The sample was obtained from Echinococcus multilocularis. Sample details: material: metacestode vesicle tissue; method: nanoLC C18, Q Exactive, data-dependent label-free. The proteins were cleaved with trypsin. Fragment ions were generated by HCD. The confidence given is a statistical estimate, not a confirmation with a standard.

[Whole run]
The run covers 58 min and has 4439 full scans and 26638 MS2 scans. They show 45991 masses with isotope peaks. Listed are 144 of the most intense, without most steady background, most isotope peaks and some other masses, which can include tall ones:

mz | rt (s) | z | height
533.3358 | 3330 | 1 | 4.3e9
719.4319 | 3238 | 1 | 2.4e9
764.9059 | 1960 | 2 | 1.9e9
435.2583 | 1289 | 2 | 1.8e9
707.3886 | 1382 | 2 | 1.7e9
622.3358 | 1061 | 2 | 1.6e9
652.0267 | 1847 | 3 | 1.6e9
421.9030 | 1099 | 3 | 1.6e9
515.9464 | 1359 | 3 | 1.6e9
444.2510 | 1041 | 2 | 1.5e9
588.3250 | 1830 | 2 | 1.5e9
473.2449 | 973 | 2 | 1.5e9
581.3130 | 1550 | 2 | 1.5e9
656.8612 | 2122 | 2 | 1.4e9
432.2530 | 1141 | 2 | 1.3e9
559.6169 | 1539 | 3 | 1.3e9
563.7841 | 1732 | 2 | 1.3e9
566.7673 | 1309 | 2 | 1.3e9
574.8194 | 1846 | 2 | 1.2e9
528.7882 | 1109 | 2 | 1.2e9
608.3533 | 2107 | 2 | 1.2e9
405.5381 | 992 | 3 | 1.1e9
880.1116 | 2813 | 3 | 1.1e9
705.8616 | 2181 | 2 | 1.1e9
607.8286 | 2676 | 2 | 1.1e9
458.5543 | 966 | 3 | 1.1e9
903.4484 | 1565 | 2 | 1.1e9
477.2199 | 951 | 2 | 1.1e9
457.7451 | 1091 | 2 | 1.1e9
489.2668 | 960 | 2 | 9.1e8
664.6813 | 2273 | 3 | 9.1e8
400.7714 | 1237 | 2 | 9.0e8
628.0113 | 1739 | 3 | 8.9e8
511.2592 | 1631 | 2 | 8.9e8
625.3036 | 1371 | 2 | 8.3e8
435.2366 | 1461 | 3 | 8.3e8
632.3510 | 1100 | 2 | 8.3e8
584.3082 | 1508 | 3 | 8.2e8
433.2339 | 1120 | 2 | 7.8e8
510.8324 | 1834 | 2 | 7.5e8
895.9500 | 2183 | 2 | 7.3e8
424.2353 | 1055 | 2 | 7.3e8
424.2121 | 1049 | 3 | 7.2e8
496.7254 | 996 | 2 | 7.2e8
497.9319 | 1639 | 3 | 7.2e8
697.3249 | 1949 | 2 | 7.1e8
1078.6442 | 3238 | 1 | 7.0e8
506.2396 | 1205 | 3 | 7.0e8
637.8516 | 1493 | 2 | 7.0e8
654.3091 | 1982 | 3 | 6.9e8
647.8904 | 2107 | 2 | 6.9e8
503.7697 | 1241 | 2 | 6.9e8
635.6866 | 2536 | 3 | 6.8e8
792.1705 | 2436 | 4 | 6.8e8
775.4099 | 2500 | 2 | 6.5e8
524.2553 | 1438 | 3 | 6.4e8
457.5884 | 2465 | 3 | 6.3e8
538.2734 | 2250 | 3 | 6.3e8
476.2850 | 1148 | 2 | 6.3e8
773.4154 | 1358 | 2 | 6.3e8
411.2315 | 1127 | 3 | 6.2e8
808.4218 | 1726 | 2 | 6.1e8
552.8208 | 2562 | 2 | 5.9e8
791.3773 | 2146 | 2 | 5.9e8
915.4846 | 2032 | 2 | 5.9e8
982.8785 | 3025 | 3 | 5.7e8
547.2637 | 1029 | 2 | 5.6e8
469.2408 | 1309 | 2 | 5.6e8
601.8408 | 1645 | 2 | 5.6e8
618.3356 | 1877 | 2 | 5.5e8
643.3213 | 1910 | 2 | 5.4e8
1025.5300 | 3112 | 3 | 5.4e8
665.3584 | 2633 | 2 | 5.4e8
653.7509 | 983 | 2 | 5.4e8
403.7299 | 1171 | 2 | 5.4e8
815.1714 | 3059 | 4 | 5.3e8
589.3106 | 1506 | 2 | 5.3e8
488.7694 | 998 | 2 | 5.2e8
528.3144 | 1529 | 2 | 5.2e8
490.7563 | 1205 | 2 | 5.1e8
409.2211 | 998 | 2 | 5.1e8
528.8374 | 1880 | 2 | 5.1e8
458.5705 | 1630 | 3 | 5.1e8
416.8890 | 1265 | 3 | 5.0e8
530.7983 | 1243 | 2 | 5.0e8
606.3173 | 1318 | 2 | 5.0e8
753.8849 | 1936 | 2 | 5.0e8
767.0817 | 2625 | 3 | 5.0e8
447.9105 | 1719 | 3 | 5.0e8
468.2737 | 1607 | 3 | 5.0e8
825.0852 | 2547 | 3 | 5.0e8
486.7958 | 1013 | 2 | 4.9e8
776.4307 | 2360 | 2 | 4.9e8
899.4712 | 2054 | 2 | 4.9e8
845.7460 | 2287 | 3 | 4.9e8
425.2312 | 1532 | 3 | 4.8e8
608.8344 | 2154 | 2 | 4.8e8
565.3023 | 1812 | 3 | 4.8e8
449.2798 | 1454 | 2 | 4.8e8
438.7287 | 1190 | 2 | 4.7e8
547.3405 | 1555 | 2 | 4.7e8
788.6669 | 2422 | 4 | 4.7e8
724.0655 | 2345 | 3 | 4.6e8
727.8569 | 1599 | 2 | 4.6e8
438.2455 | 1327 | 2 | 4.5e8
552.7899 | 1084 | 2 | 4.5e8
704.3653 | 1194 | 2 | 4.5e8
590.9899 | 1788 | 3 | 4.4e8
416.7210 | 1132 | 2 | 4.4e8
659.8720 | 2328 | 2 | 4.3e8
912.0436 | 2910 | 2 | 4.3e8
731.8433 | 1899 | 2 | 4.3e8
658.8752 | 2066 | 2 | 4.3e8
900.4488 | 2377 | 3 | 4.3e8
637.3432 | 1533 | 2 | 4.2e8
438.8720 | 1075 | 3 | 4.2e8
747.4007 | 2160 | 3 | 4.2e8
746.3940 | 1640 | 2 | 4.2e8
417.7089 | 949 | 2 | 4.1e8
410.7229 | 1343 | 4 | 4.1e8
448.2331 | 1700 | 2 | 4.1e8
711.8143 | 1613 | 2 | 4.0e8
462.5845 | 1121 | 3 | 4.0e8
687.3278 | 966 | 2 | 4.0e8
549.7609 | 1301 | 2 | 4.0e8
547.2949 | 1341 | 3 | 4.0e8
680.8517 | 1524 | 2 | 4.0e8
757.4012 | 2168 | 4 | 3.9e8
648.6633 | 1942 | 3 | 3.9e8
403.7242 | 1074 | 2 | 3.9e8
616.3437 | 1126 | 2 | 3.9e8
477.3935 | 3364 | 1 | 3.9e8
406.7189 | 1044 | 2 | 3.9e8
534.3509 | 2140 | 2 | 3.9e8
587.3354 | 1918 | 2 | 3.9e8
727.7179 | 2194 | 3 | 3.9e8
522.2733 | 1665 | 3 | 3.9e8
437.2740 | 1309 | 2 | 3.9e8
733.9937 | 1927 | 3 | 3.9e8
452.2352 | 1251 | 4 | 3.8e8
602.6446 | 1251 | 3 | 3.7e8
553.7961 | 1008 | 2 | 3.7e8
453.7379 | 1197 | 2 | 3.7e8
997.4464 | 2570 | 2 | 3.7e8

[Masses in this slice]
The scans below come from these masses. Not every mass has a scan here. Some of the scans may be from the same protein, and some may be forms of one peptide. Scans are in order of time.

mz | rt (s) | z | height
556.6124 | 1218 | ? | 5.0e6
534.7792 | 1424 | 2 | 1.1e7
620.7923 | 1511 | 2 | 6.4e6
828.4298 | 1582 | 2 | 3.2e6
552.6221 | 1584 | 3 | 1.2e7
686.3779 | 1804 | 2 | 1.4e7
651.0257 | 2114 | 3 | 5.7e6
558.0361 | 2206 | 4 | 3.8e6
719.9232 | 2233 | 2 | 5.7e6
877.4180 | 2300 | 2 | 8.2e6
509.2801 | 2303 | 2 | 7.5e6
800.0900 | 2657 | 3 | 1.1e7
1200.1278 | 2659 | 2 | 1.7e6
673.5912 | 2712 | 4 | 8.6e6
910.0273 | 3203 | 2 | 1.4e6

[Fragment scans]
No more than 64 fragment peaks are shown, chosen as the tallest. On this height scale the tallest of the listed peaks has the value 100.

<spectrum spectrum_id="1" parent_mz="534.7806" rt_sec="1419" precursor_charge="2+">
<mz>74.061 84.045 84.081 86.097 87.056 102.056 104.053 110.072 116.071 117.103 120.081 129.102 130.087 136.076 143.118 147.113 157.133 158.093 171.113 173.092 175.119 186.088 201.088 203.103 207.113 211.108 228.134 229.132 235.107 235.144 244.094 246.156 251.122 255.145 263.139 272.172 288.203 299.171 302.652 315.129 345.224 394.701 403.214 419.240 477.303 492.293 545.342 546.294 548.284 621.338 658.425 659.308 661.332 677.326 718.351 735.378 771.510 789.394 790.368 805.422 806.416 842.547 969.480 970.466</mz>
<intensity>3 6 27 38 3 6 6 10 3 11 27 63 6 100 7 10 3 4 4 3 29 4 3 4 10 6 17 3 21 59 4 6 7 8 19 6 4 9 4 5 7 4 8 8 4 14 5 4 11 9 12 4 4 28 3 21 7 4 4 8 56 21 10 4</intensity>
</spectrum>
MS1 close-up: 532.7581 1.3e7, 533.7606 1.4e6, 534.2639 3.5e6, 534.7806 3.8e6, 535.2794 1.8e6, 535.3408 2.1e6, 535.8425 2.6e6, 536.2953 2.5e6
Interpreted peaks: imm(Y) 136.076, a(2) 235.144, y(7) 806.416, y(1) 175.119, imm(F) 120.081, internal YA 235.107, y(6) 735.378, b(2) 263.139, y(4) 492.293, internal YA-CO 207.113, y(8) 969.480, y(5) 621.338, internal VA-CO 143.118, y(3) 345.224, imm(E) 102.056, y(2) 246.156, imm(E-H2O) 84.045, internal ANE 315.129, y(1)-NH3 158.093, internal NE 244.094, y(7)-NH3 789.394, internal AN 186.088, internal VA 171.113, y(2)-NH3 229.132, imm(N) 87.056, y(6)-NH3 718.351
What it could be:
1. VYANEFVAR (good)
From: NADH dehydrogenase [ubiquinone] 1 alpha subcomplex subunit 9, mitochondrial (EmuJ_000915700, A0A068YH34)

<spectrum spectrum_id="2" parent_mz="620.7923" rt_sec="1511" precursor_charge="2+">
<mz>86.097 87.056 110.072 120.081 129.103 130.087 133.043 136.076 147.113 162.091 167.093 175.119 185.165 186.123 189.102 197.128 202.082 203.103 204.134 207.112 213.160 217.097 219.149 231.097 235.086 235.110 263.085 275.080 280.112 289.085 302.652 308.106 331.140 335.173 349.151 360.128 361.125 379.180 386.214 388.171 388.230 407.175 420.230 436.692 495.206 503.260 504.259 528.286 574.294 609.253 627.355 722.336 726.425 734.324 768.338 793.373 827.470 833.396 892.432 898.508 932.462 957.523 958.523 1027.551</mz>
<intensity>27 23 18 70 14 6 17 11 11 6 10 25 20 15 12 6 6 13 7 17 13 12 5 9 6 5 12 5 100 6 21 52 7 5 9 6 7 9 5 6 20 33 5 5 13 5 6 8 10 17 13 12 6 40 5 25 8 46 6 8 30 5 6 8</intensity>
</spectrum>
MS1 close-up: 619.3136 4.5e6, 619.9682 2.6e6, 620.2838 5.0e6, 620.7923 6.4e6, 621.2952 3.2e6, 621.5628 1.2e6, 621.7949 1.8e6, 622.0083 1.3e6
Interpreted peaks: imm(F) 120.081, imm(L/I) 86.097, y(7) 793.373, imm(N) 87.056, a(2) 207.112, y(5) 609.253, imm(C(cam)) 133.043, y(2)-H2O 186.123, y(1)-H2O 129.103, y(4) 495.206, b(2)-H2O 217.097, y(6) 722.336, y(1) 147.113, b(3) 349.151, y(2) 204.134, b(3)-H2O 331.140, y(1)-NH3 130.087, y(8) 892.432, b(2) 235.110, y(3) 335.173
What it could be:
1. FSNVAINC[Carbamidomethyl]MGK (firm)
From: NADH dehydrogenase [ubiquinone] 1 alpha subcomplex subunit 9, mitochondrial (EmuJ_000915700, A0A068YH34)

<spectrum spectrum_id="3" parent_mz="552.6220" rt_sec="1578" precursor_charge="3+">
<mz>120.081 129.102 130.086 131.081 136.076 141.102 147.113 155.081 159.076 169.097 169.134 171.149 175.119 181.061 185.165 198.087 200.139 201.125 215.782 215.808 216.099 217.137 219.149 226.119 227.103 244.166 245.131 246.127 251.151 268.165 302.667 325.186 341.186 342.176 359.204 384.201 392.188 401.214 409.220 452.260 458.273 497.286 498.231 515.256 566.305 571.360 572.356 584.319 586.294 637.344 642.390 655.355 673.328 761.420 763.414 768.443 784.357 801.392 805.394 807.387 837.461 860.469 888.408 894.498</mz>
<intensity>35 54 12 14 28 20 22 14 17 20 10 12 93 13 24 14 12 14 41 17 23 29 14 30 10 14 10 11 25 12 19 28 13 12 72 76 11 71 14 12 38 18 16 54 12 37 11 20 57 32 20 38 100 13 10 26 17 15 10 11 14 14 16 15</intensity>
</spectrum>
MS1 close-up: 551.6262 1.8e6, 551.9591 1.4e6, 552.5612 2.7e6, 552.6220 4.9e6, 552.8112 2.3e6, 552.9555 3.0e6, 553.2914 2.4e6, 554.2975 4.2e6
Interpreted peaks: y(6) 673.328, y(1) 175.119, b(3) 384.201, y(3) 401.214, y(5) 586.294, y(4) 515.256, b(6) 655.355, imm(F) 120.081, b(6)-H2O 637.344, b(7) 768.443, internal HI 251.151, internal SQ 216.099, b(5) 584.319, b(4) 497.286, y(7)-NH3 784.357, internal SA 159.076, y(4)-NH3 498.231, y(8) 888.408, y(7) 801.392, internal SA-CO 131.081, internal IS 201.125, internal SQ-H2O 198.087, internal HISA 409.220, a(2) 219.149, b(8)-H2O 837.461, b(5)-H2O 566.305, y(7)-H2O^2+ 392.188, internal PE 227.103
What it could be:
1. FVHISALSQSANPER (firm)
From: NADH dehydrogenase [ubiquinone] 1 alpha subcomplex subunit 9, mitochondrial (EmuJ_000915700, A0A068YH34)

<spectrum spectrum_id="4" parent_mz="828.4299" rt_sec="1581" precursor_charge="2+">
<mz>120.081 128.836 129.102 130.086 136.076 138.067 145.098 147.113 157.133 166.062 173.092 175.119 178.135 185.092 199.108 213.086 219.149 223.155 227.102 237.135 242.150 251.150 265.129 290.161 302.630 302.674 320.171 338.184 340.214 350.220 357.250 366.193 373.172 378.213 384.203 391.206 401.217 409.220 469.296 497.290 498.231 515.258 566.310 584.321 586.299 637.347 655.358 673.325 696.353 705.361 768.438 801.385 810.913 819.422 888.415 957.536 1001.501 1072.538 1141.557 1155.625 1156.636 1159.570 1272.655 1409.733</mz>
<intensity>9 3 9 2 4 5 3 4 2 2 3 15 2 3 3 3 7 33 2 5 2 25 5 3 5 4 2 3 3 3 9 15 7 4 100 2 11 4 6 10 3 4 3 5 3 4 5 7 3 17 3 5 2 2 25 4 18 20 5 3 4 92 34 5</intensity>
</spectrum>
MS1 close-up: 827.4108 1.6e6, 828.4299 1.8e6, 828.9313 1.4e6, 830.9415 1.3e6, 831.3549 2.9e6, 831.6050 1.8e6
The same neutral mass as scan 3, in a different charge state and at about the same time. Shared peaks include that scan's b(7), y(1), y(3), y(4), y(5), y(6), y(7) and y(8).
Interpreted peaks: b(3) 384.203, y(11) 1159.570, y(12) 1272.655, internal HI-CO 223.155, internal HI 251.150, y(8) 888.415, y(10) 1072.538, y(9) 1001.501, y(13)^2+ 705.361, y(1) 175.119, b(3)-H2O 366.193, y(3) 401.217, b(4) 497.290, imm(F) 120.081, y(6) 673.325, a(2) 219.149, a(4) 469.296, y(7) 801.385, b(6) 655.358, y(11)-H2O 1141.557, internal VH 237.135, b(5) 584.321, b(6)-H2O 637.347, internal HISA 409.220, y(4) 515.258, y(13)-H2O^2+ 696.353, internal HIS 338.184, internal PE-CO 199.108, b(5)-H2O 566.310, y(4)-NH3 498.231, y(5) 586.299, b(7) 768.438, internal VHI 350.220, internal PE 227.102, internal HIS-H2O 320.171, precursor-H2O^2+ 819.422
What it could be:
1. FVHISALSQSANPER (firm)
From: NADH dehydrogenase [ubiquinone] 1 alpha subcomplex subunit 9, mitochondrial (EmuJ_000915700, A0A068YH34)

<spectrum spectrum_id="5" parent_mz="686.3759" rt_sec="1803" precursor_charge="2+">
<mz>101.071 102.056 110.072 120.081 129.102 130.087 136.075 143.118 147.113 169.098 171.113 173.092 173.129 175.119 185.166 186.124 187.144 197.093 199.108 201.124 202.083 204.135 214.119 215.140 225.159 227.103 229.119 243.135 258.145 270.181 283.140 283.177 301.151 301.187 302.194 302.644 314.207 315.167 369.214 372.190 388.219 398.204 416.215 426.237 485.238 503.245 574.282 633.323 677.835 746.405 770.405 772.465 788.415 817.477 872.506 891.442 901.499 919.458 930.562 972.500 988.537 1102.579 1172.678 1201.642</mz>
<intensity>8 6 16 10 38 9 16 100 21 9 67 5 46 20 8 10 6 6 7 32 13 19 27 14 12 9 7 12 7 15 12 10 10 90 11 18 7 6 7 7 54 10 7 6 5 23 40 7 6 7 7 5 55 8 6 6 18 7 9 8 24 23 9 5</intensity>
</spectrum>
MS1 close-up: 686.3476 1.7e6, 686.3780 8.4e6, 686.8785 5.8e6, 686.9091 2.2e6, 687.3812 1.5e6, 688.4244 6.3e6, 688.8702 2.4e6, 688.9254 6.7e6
Interpreted peaks: a(2) 143.118, y(3) 301.187, b(2) 171.113, y(8) 788.415, y(4) 388.219, internal SL-CO 173.129, y(6) 574.282, y(1)-H2O 129.102, internal SL 201.124, internal VN 214.119, y(10) 988.537, y(11) 1102.579, y(5) 503.245, y(1) 147.113, y(2) 204.135, y(9) 901.499, b(3) 270.181, internal LT 215.140, internal NS 202.083, internal VNS-H2O 283.140, y(3)-H2O 283.177, y(2)-H2O 186.124, internal VNS 301.151, y(1)-NH3 130.087, internal NSLT 416.215, y(8)-H2O 770.405, internal LT-CO 187.144, internal NSL 315.167, y(12) 1201.642, y(5)-H2O 485.238
What it could be:
1. GIVNSLTIADSPGK (firm)
From: NADH dehydrogenase [ubiquinone] 1 alpha subcomplex subunit 9, mitochondrial (EmuJ_000915700, A0A068YH34)

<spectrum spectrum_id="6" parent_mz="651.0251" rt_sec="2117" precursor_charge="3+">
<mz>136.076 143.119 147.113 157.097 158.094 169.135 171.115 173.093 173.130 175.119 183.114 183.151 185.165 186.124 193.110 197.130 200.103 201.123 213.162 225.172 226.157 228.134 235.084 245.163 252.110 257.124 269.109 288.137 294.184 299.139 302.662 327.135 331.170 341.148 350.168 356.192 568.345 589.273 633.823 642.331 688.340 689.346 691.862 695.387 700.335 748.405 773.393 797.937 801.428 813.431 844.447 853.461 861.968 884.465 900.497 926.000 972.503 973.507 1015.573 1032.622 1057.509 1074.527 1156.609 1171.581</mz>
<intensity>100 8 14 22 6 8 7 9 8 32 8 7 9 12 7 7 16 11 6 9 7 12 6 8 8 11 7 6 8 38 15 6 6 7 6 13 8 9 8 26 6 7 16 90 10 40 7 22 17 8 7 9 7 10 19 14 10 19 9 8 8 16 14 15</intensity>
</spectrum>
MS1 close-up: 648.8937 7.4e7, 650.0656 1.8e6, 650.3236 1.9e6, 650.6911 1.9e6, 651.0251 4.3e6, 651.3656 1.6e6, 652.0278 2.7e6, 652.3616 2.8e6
Interpreted peaks: imm(Y) 136.076, y(5) 695.387, y(12)^2+ 748.405, y(1) 175.119, y(10)^2+ 642.331, y(13)^2+ 797.937, b(2) 157.097, y(11)^2+ 691.862, internal AQ 200.103, y(16)^2+ 926.000, b(4) 356.192, b(3) 228.134, internal GAQ 257.124, internal VI-CO 185.165, internal PYRGD 589.273, y(14)-NH3^2+ 853.461, y(10)-NH3^2+ 633.823, internal VP-CO 169.135, b(6) 568.345, y(14)^2+ 861.968, internal VP 197.130, internal VI 213.162, y(1)-NH3 158.094
What it could be:
1. VGAQVIVPYRGDPYFIR picked at isotope +1 (firm)
From: NADH dehydrogenase [ubiquinone] 1 alpha subcomplex subunit 9, mitochondrial (EmuJ_000915700, A0A068YH34)

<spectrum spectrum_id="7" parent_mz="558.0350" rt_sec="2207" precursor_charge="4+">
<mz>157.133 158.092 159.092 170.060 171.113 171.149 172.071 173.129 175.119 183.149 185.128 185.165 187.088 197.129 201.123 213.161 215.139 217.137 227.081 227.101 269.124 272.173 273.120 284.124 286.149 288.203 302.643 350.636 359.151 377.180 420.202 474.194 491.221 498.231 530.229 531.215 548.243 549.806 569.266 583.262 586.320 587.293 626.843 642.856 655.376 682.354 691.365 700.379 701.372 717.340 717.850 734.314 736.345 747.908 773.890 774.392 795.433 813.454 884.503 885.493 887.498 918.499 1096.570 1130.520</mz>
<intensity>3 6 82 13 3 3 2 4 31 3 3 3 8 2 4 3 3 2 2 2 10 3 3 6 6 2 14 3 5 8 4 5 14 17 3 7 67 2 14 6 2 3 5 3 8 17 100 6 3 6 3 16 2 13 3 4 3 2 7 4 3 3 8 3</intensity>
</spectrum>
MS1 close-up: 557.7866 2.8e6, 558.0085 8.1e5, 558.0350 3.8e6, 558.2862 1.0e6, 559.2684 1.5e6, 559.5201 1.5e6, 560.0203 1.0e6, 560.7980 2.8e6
Interpreted peaks: b(12)^2+ 691.365, imm(W) 159.092, y(5) 548.243, y(1) 175.119, b(6) 682.354, b(4) 498.231, y(6) 734.314, y(4) 491.221, b(5) 569.266, b(13)^2+ 747.908, b(2)-NH3 269.124, y(3) 377.180, y(5)-NH3 531.215, y(1)-NH3 158.092, b(2) 286.149, internal PDA 284.124, y(12)^2+ 717.340, y(4)-NH3 474.194, y(6)-NH3^2+ 359.151, y(13)^2+ iso1 774.392, internal AI-CO 157.133, y(5)-H2O 530.229, internal AI 185.128, y(13)^2+ 773.890, b(7) 795.433, y(10) 1130.520, y(2)-NH3 273.120, b(9)^2+ 549.806, internal GN 172.071
What it could be:
1. ERPDAIIFRPADIWGNSDR picked at isotope +1 (firm)
From: NADH dehydrogenase [ubiquinone] 1 alpha subcomplex subunit 9, mitochondrial (EmuJ_000915700, A0A068YH34)

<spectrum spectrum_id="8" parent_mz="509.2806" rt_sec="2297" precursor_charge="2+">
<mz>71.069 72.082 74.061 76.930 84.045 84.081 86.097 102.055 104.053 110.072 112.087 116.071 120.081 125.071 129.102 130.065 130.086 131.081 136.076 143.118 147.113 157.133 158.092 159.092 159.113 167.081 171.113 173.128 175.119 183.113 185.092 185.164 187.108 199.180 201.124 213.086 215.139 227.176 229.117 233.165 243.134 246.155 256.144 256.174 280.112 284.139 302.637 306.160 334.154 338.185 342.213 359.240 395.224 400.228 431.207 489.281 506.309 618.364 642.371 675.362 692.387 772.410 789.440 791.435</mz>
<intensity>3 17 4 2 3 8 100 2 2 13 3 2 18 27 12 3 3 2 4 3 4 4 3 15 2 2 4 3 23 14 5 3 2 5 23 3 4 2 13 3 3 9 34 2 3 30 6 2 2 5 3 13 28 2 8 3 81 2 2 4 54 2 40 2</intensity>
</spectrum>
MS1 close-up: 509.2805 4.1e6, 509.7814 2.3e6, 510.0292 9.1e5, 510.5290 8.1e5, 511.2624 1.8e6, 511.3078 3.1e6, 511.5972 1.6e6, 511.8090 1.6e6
Interpreted peaks: imm(L/I) 86.097, y(4) 506.309, y(5) 692.387, y(6) 789.440, internal PW-CO 256.144, internal PW 284.139, y(6)^2+ 395.224, a(2) 201.124, y(1) 175.119, imm(F) 120.081, imm(W) 159.092, y(3) 359.240, b(2) 229.117, y(2) 246.155, internal PWF 431.207, internal DP-CO 185.092, y(5)-NH3^2+ 338.185, y(5)-NH3 675.362, y(4)-NH3 489.281, y(1)-NH3 158.092, imm(R-NH3) 112.087, internal DP 213.086, y(3)-NH3 342.213, b(6) 772.410, internal WF-CO 306.160, internal WF 334.154
What it could be:
1. IDPWFLAR (firm)
From: NADH dehydrogenase [ubiquinone] 1 alpha subcomplex subunit 9, mitochondrial (EmuJ_000915700, A0A068YH34)

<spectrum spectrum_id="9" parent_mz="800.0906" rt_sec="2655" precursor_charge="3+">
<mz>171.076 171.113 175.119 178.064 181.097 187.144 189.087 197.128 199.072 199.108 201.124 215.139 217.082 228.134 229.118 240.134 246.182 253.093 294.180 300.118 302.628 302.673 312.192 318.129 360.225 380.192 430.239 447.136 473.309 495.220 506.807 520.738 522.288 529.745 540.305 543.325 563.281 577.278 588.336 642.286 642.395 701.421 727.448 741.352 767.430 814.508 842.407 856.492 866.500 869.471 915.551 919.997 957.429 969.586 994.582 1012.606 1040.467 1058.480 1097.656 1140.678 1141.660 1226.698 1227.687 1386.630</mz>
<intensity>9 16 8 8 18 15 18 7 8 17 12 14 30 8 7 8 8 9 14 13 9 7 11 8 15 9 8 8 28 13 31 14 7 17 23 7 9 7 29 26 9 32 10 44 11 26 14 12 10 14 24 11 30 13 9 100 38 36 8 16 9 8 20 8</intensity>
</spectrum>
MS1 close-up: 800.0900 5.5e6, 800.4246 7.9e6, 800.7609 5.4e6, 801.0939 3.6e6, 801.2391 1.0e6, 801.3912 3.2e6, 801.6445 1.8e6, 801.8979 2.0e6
Interpreted peaks: y(9) 1012.606, b(6) 741.352, b(9)-H2O 1040.467, b(9) 1058.480, y(6) 701.421, y(9)^2+ 506.807, internal TD 217.082, b(8) 957.429, y(5) 588.336, y(4) 473.309, y(7) 814.508, b(5) 642.286, y(8) 915.551, internal PTLLD 540.305, y(12) 1227.687, internal TD-CO 189.087, internal PT-H2O 181.097, internal PT 199.108, b(9)^2+ 529.745, internal PT-CO 171.113, y(3) 360.225, a(2) 215.139, internal PTL-H2O 294.180, b(9)-H2O^2+ 520.738, b(7) 842.407, b(4) 495.220, internal TDT-H2O 300.118, internal VT 201.124, internal PTL 312.192, b(3) 380.192, internal HD 253.093, internal TD-H2O 199.072, y(2) 246.182, internal LN 228.134, internal TDT 318.129, internal LD 229.118, b(10)-H2O^2+ 577.278
What it could be:
1. LEHDFVTDTLSGAPTLLDLNVK (firm)
From: NADH dehydrogenase [ubiquinone] 1 alpha subcomplex subunit 9, mitochondrial (EmuJ_000915700, A0A068YH34)

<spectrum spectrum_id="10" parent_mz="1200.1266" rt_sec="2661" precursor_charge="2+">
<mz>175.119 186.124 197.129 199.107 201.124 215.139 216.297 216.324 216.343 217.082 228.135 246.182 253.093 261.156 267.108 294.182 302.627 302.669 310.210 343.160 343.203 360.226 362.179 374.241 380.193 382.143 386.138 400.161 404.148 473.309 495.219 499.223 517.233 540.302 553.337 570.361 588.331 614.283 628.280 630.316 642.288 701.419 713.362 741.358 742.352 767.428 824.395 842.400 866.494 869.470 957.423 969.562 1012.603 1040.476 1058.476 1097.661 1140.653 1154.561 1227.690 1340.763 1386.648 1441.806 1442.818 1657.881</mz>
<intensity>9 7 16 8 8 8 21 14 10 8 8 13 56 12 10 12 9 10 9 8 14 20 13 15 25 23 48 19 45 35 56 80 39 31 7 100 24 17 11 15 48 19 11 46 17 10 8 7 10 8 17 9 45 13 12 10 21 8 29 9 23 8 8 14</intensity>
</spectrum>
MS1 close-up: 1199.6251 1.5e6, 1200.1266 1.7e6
Interpreted peaks: b(4) 495.219, internal HD 253.093, b(5) 642.288, b(6) 741.358, y(9) 1012.603, y(4) 473.309, internal PTLLD 540.302, y(12) 1227.690, b(3) 380.193, y(5) 588.331, b(13) 1386.648, y(11) 1140.653, y(3) 360.226, internal HDF 400.161, y(6) 701.419, b(14)^2+ 742.352, b(8) 957.423, y(3)-NH3 343.203, y(16) 1657.881, y(2) 246.182, b(3)-H2O 362.179, b(9)-H2O 1040.476, b(9) 1058.476, a(6) 713.362, internal EH 267.108, y(13) 1340.763, internal TD 217.082, internal DLN 343.160, b(7)-H2O 824.395, internal VT 201.124, internal LN 228.135, a(2) 215.139, y(14) iso1 1442.818, y(14) 1441.806, internal PT 199.107, b(7) 842.400
What it could be:
1. LEHDFVTDTLSGAPTLLDLNVK picked at isotope +1 (firm)
From: NADH dehydrogenase [ubiquinone] 1 alpha subcomplex subunit 9, mitochondrial (EmuJ_000915700, A0A068YH34)

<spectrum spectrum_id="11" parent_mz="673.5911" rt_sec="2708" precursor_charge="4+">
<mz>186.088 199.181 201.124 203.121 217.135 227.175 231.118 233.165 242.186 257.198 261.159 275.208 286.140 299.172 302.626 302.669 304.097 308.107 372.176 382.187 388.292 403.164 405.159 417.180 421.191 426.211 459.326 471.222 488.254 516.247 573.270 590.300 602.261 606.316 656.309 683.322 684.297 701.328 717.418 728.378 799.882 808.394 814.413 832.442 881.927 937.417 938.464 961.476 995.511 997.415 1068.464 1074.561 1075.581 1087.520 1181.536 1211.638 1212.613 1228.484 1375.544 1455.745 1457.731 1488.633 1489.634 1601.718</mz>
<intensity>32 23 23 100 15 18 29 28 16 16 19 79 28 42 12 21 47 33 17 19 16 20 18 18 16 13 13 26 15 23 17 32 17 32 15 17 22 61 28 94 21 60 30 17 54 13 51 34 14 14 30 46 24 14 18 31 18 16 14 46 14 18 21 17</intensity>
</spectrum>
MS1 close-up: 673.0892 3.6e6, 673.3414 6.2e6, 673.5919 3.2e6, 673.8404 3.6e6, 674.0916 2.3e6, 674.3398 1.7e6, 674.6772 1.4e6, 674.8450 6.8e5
Interpreted peaks: a(2) 203.121, y(12)^2+ 728.378, y(2) 275.208, b(7) 701.328, b(14)^2+ 808.394, y(14)^2+ 881.927, y(15)^2+ 938.464, internal MGD 304.097, b(10) 1074.561, y(12) 1455.745, internal LGQ 299.172, y(8) 961.476, internal FC[Carbamidomethyl] 308.107, internal GQ 186.088, y(10)^2+ 606.316, y(10) 1211.638, b(8) 814.413, b(2) 231.118, internal LF-CO 233.165, internal GDL 286.140, y(6) 717.418, b(5) 516.247, internal IL-CO 199.181, b(7)-NH3 684.297, b(14)-NH3^2+ 799.882, b(4) 403.164, internal PFH 382.187, internal LF 261.159, internal MGDL 417.180, internal FC[Carbamidomethyl]P 405.159, internal IL 227.175, y(7) 832.442, b(7)-H2O 683.322, b(6) 573.270, y(3) 388.292, internal IK 242.186, internal LFC[Carbamidomethyl] 421.191, y(2)-H2O 257.198, a(5) 488.254, y(4) 459.326
What it could be:
1. VMGDLGQILFC[Carbamidomethyl]PFHLEDEEAIKK picked at isotope +2 (firm)
From: NADH dehydrogenase [ubiquinone] 1 alpha subcomplex subunit 9, mitochondrial (EmuJ_000915700, A0A068YH34)

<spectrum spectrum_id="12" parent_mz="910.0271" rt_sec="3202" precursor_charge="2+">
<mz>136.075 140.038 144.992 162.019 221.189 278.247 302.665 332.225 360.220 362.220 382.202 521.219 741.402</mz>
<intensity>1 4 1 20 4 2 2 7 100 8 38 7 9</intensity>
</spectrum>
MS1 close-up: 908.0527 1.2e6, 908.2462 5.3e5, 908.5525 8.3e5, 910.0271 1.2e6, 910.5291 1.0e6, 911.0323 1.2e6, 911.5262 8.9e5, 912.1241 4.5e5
Interpreted peaks: none made
What it could be: unknown

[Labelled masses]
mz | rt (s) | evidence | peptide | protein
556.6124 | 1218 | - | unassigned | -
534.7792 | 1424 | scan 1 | VYANEFVAR | NADH dehydrogenase [ubiquinone] 1 alpha subcomplex subunit 9, mitochondrial (A0A068YH34)
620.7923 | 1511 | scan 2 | FSNVAINC[Carbamidomethyl]MGK | NADH dehydrogenase [ubiquinone] 1 alpha subcomplex subunit 9, mitochondrial (A0A068YH34)
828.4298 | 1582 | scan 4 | FVHISALSQSANPER | NADH dehydrogenase [ubiquinone] 1 alpha subcomplex subunit 9, mitochondrial (A0A068YH34)
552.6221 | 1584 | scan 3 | FVHISALSQSANPER | NADH dehydrogenase [ubiquinone] 1 alpha subcomplex subunit 9, mitochondrial (A0A068YH34)
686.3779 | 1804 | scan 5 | GIVNSLTIADSPGK | NADH dehydrogenase [ubiquinone] 1 alpha subcomplex subunit 9, mitochondrial (A0A068YH34)
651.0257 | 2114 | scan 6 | VGAQVIVPYRGDPYFIR picked at isotope +1 | NADH dehydrogenase [ubiquinone] 1 alpha subcomplex subunit 9, mitochondrial (A0A068YH34)
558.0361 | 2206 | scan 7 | ERPDAIIFRPADIWGNSDR picked at isotope +1 | NADH dehydrogenase [ubiquinone] 1 alpha subcomplex subunit 9, mitochondrial (A0A068YH34)
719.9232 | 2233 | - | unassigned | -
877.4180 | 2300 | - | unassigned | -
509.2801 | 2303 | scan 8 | IDPWFLAR | NADH dehydrogenase [ubiquinone] 1 alpha subcomplex subunit 9, mitochondrial (A0A068YH34)
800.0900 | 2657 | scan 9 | LEHDFVTDTLSGAPTLLDLNVK | NADH dehydrogenase [ubiquinone] 1 alpha subcomplex subunit 9, mitochondrial (A0A068YH34)
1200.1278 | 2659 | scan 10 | LEHDFVTDTLSGAPTLLDLNVK picked at isotope +1 | NADH dehydrogenase [ubiquinone] 1 alpha subcomplex subunit 9, mitochondrial (A0A068YH34)
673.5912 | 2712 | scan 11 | VMGDLGQILFC[Carbamidomethyl]PFHLEDEEAIKK picked at isotope +2 | NADH dehydrogenase [ubiquinone] 1 alpha subcomplex subunit 9, mitochondrial (A0A068YH34)
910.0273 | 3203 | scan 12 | unassigned | -

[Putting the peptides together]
- Scans 1, 2, 3, 4, 5, 6, 7, 8, 9, 10 and 11: 9 peptides of NADH dehydrogenase [ubiquinone] 1 alpha subcomplex subunit 9, mitochondrial (EmuJ_000915700, A0A068YH34). These scans cover residues 81-97, 101-123, 127-137, 169-183, 205-223, 265-278, 313-329 and 339-360 of its 399 residues.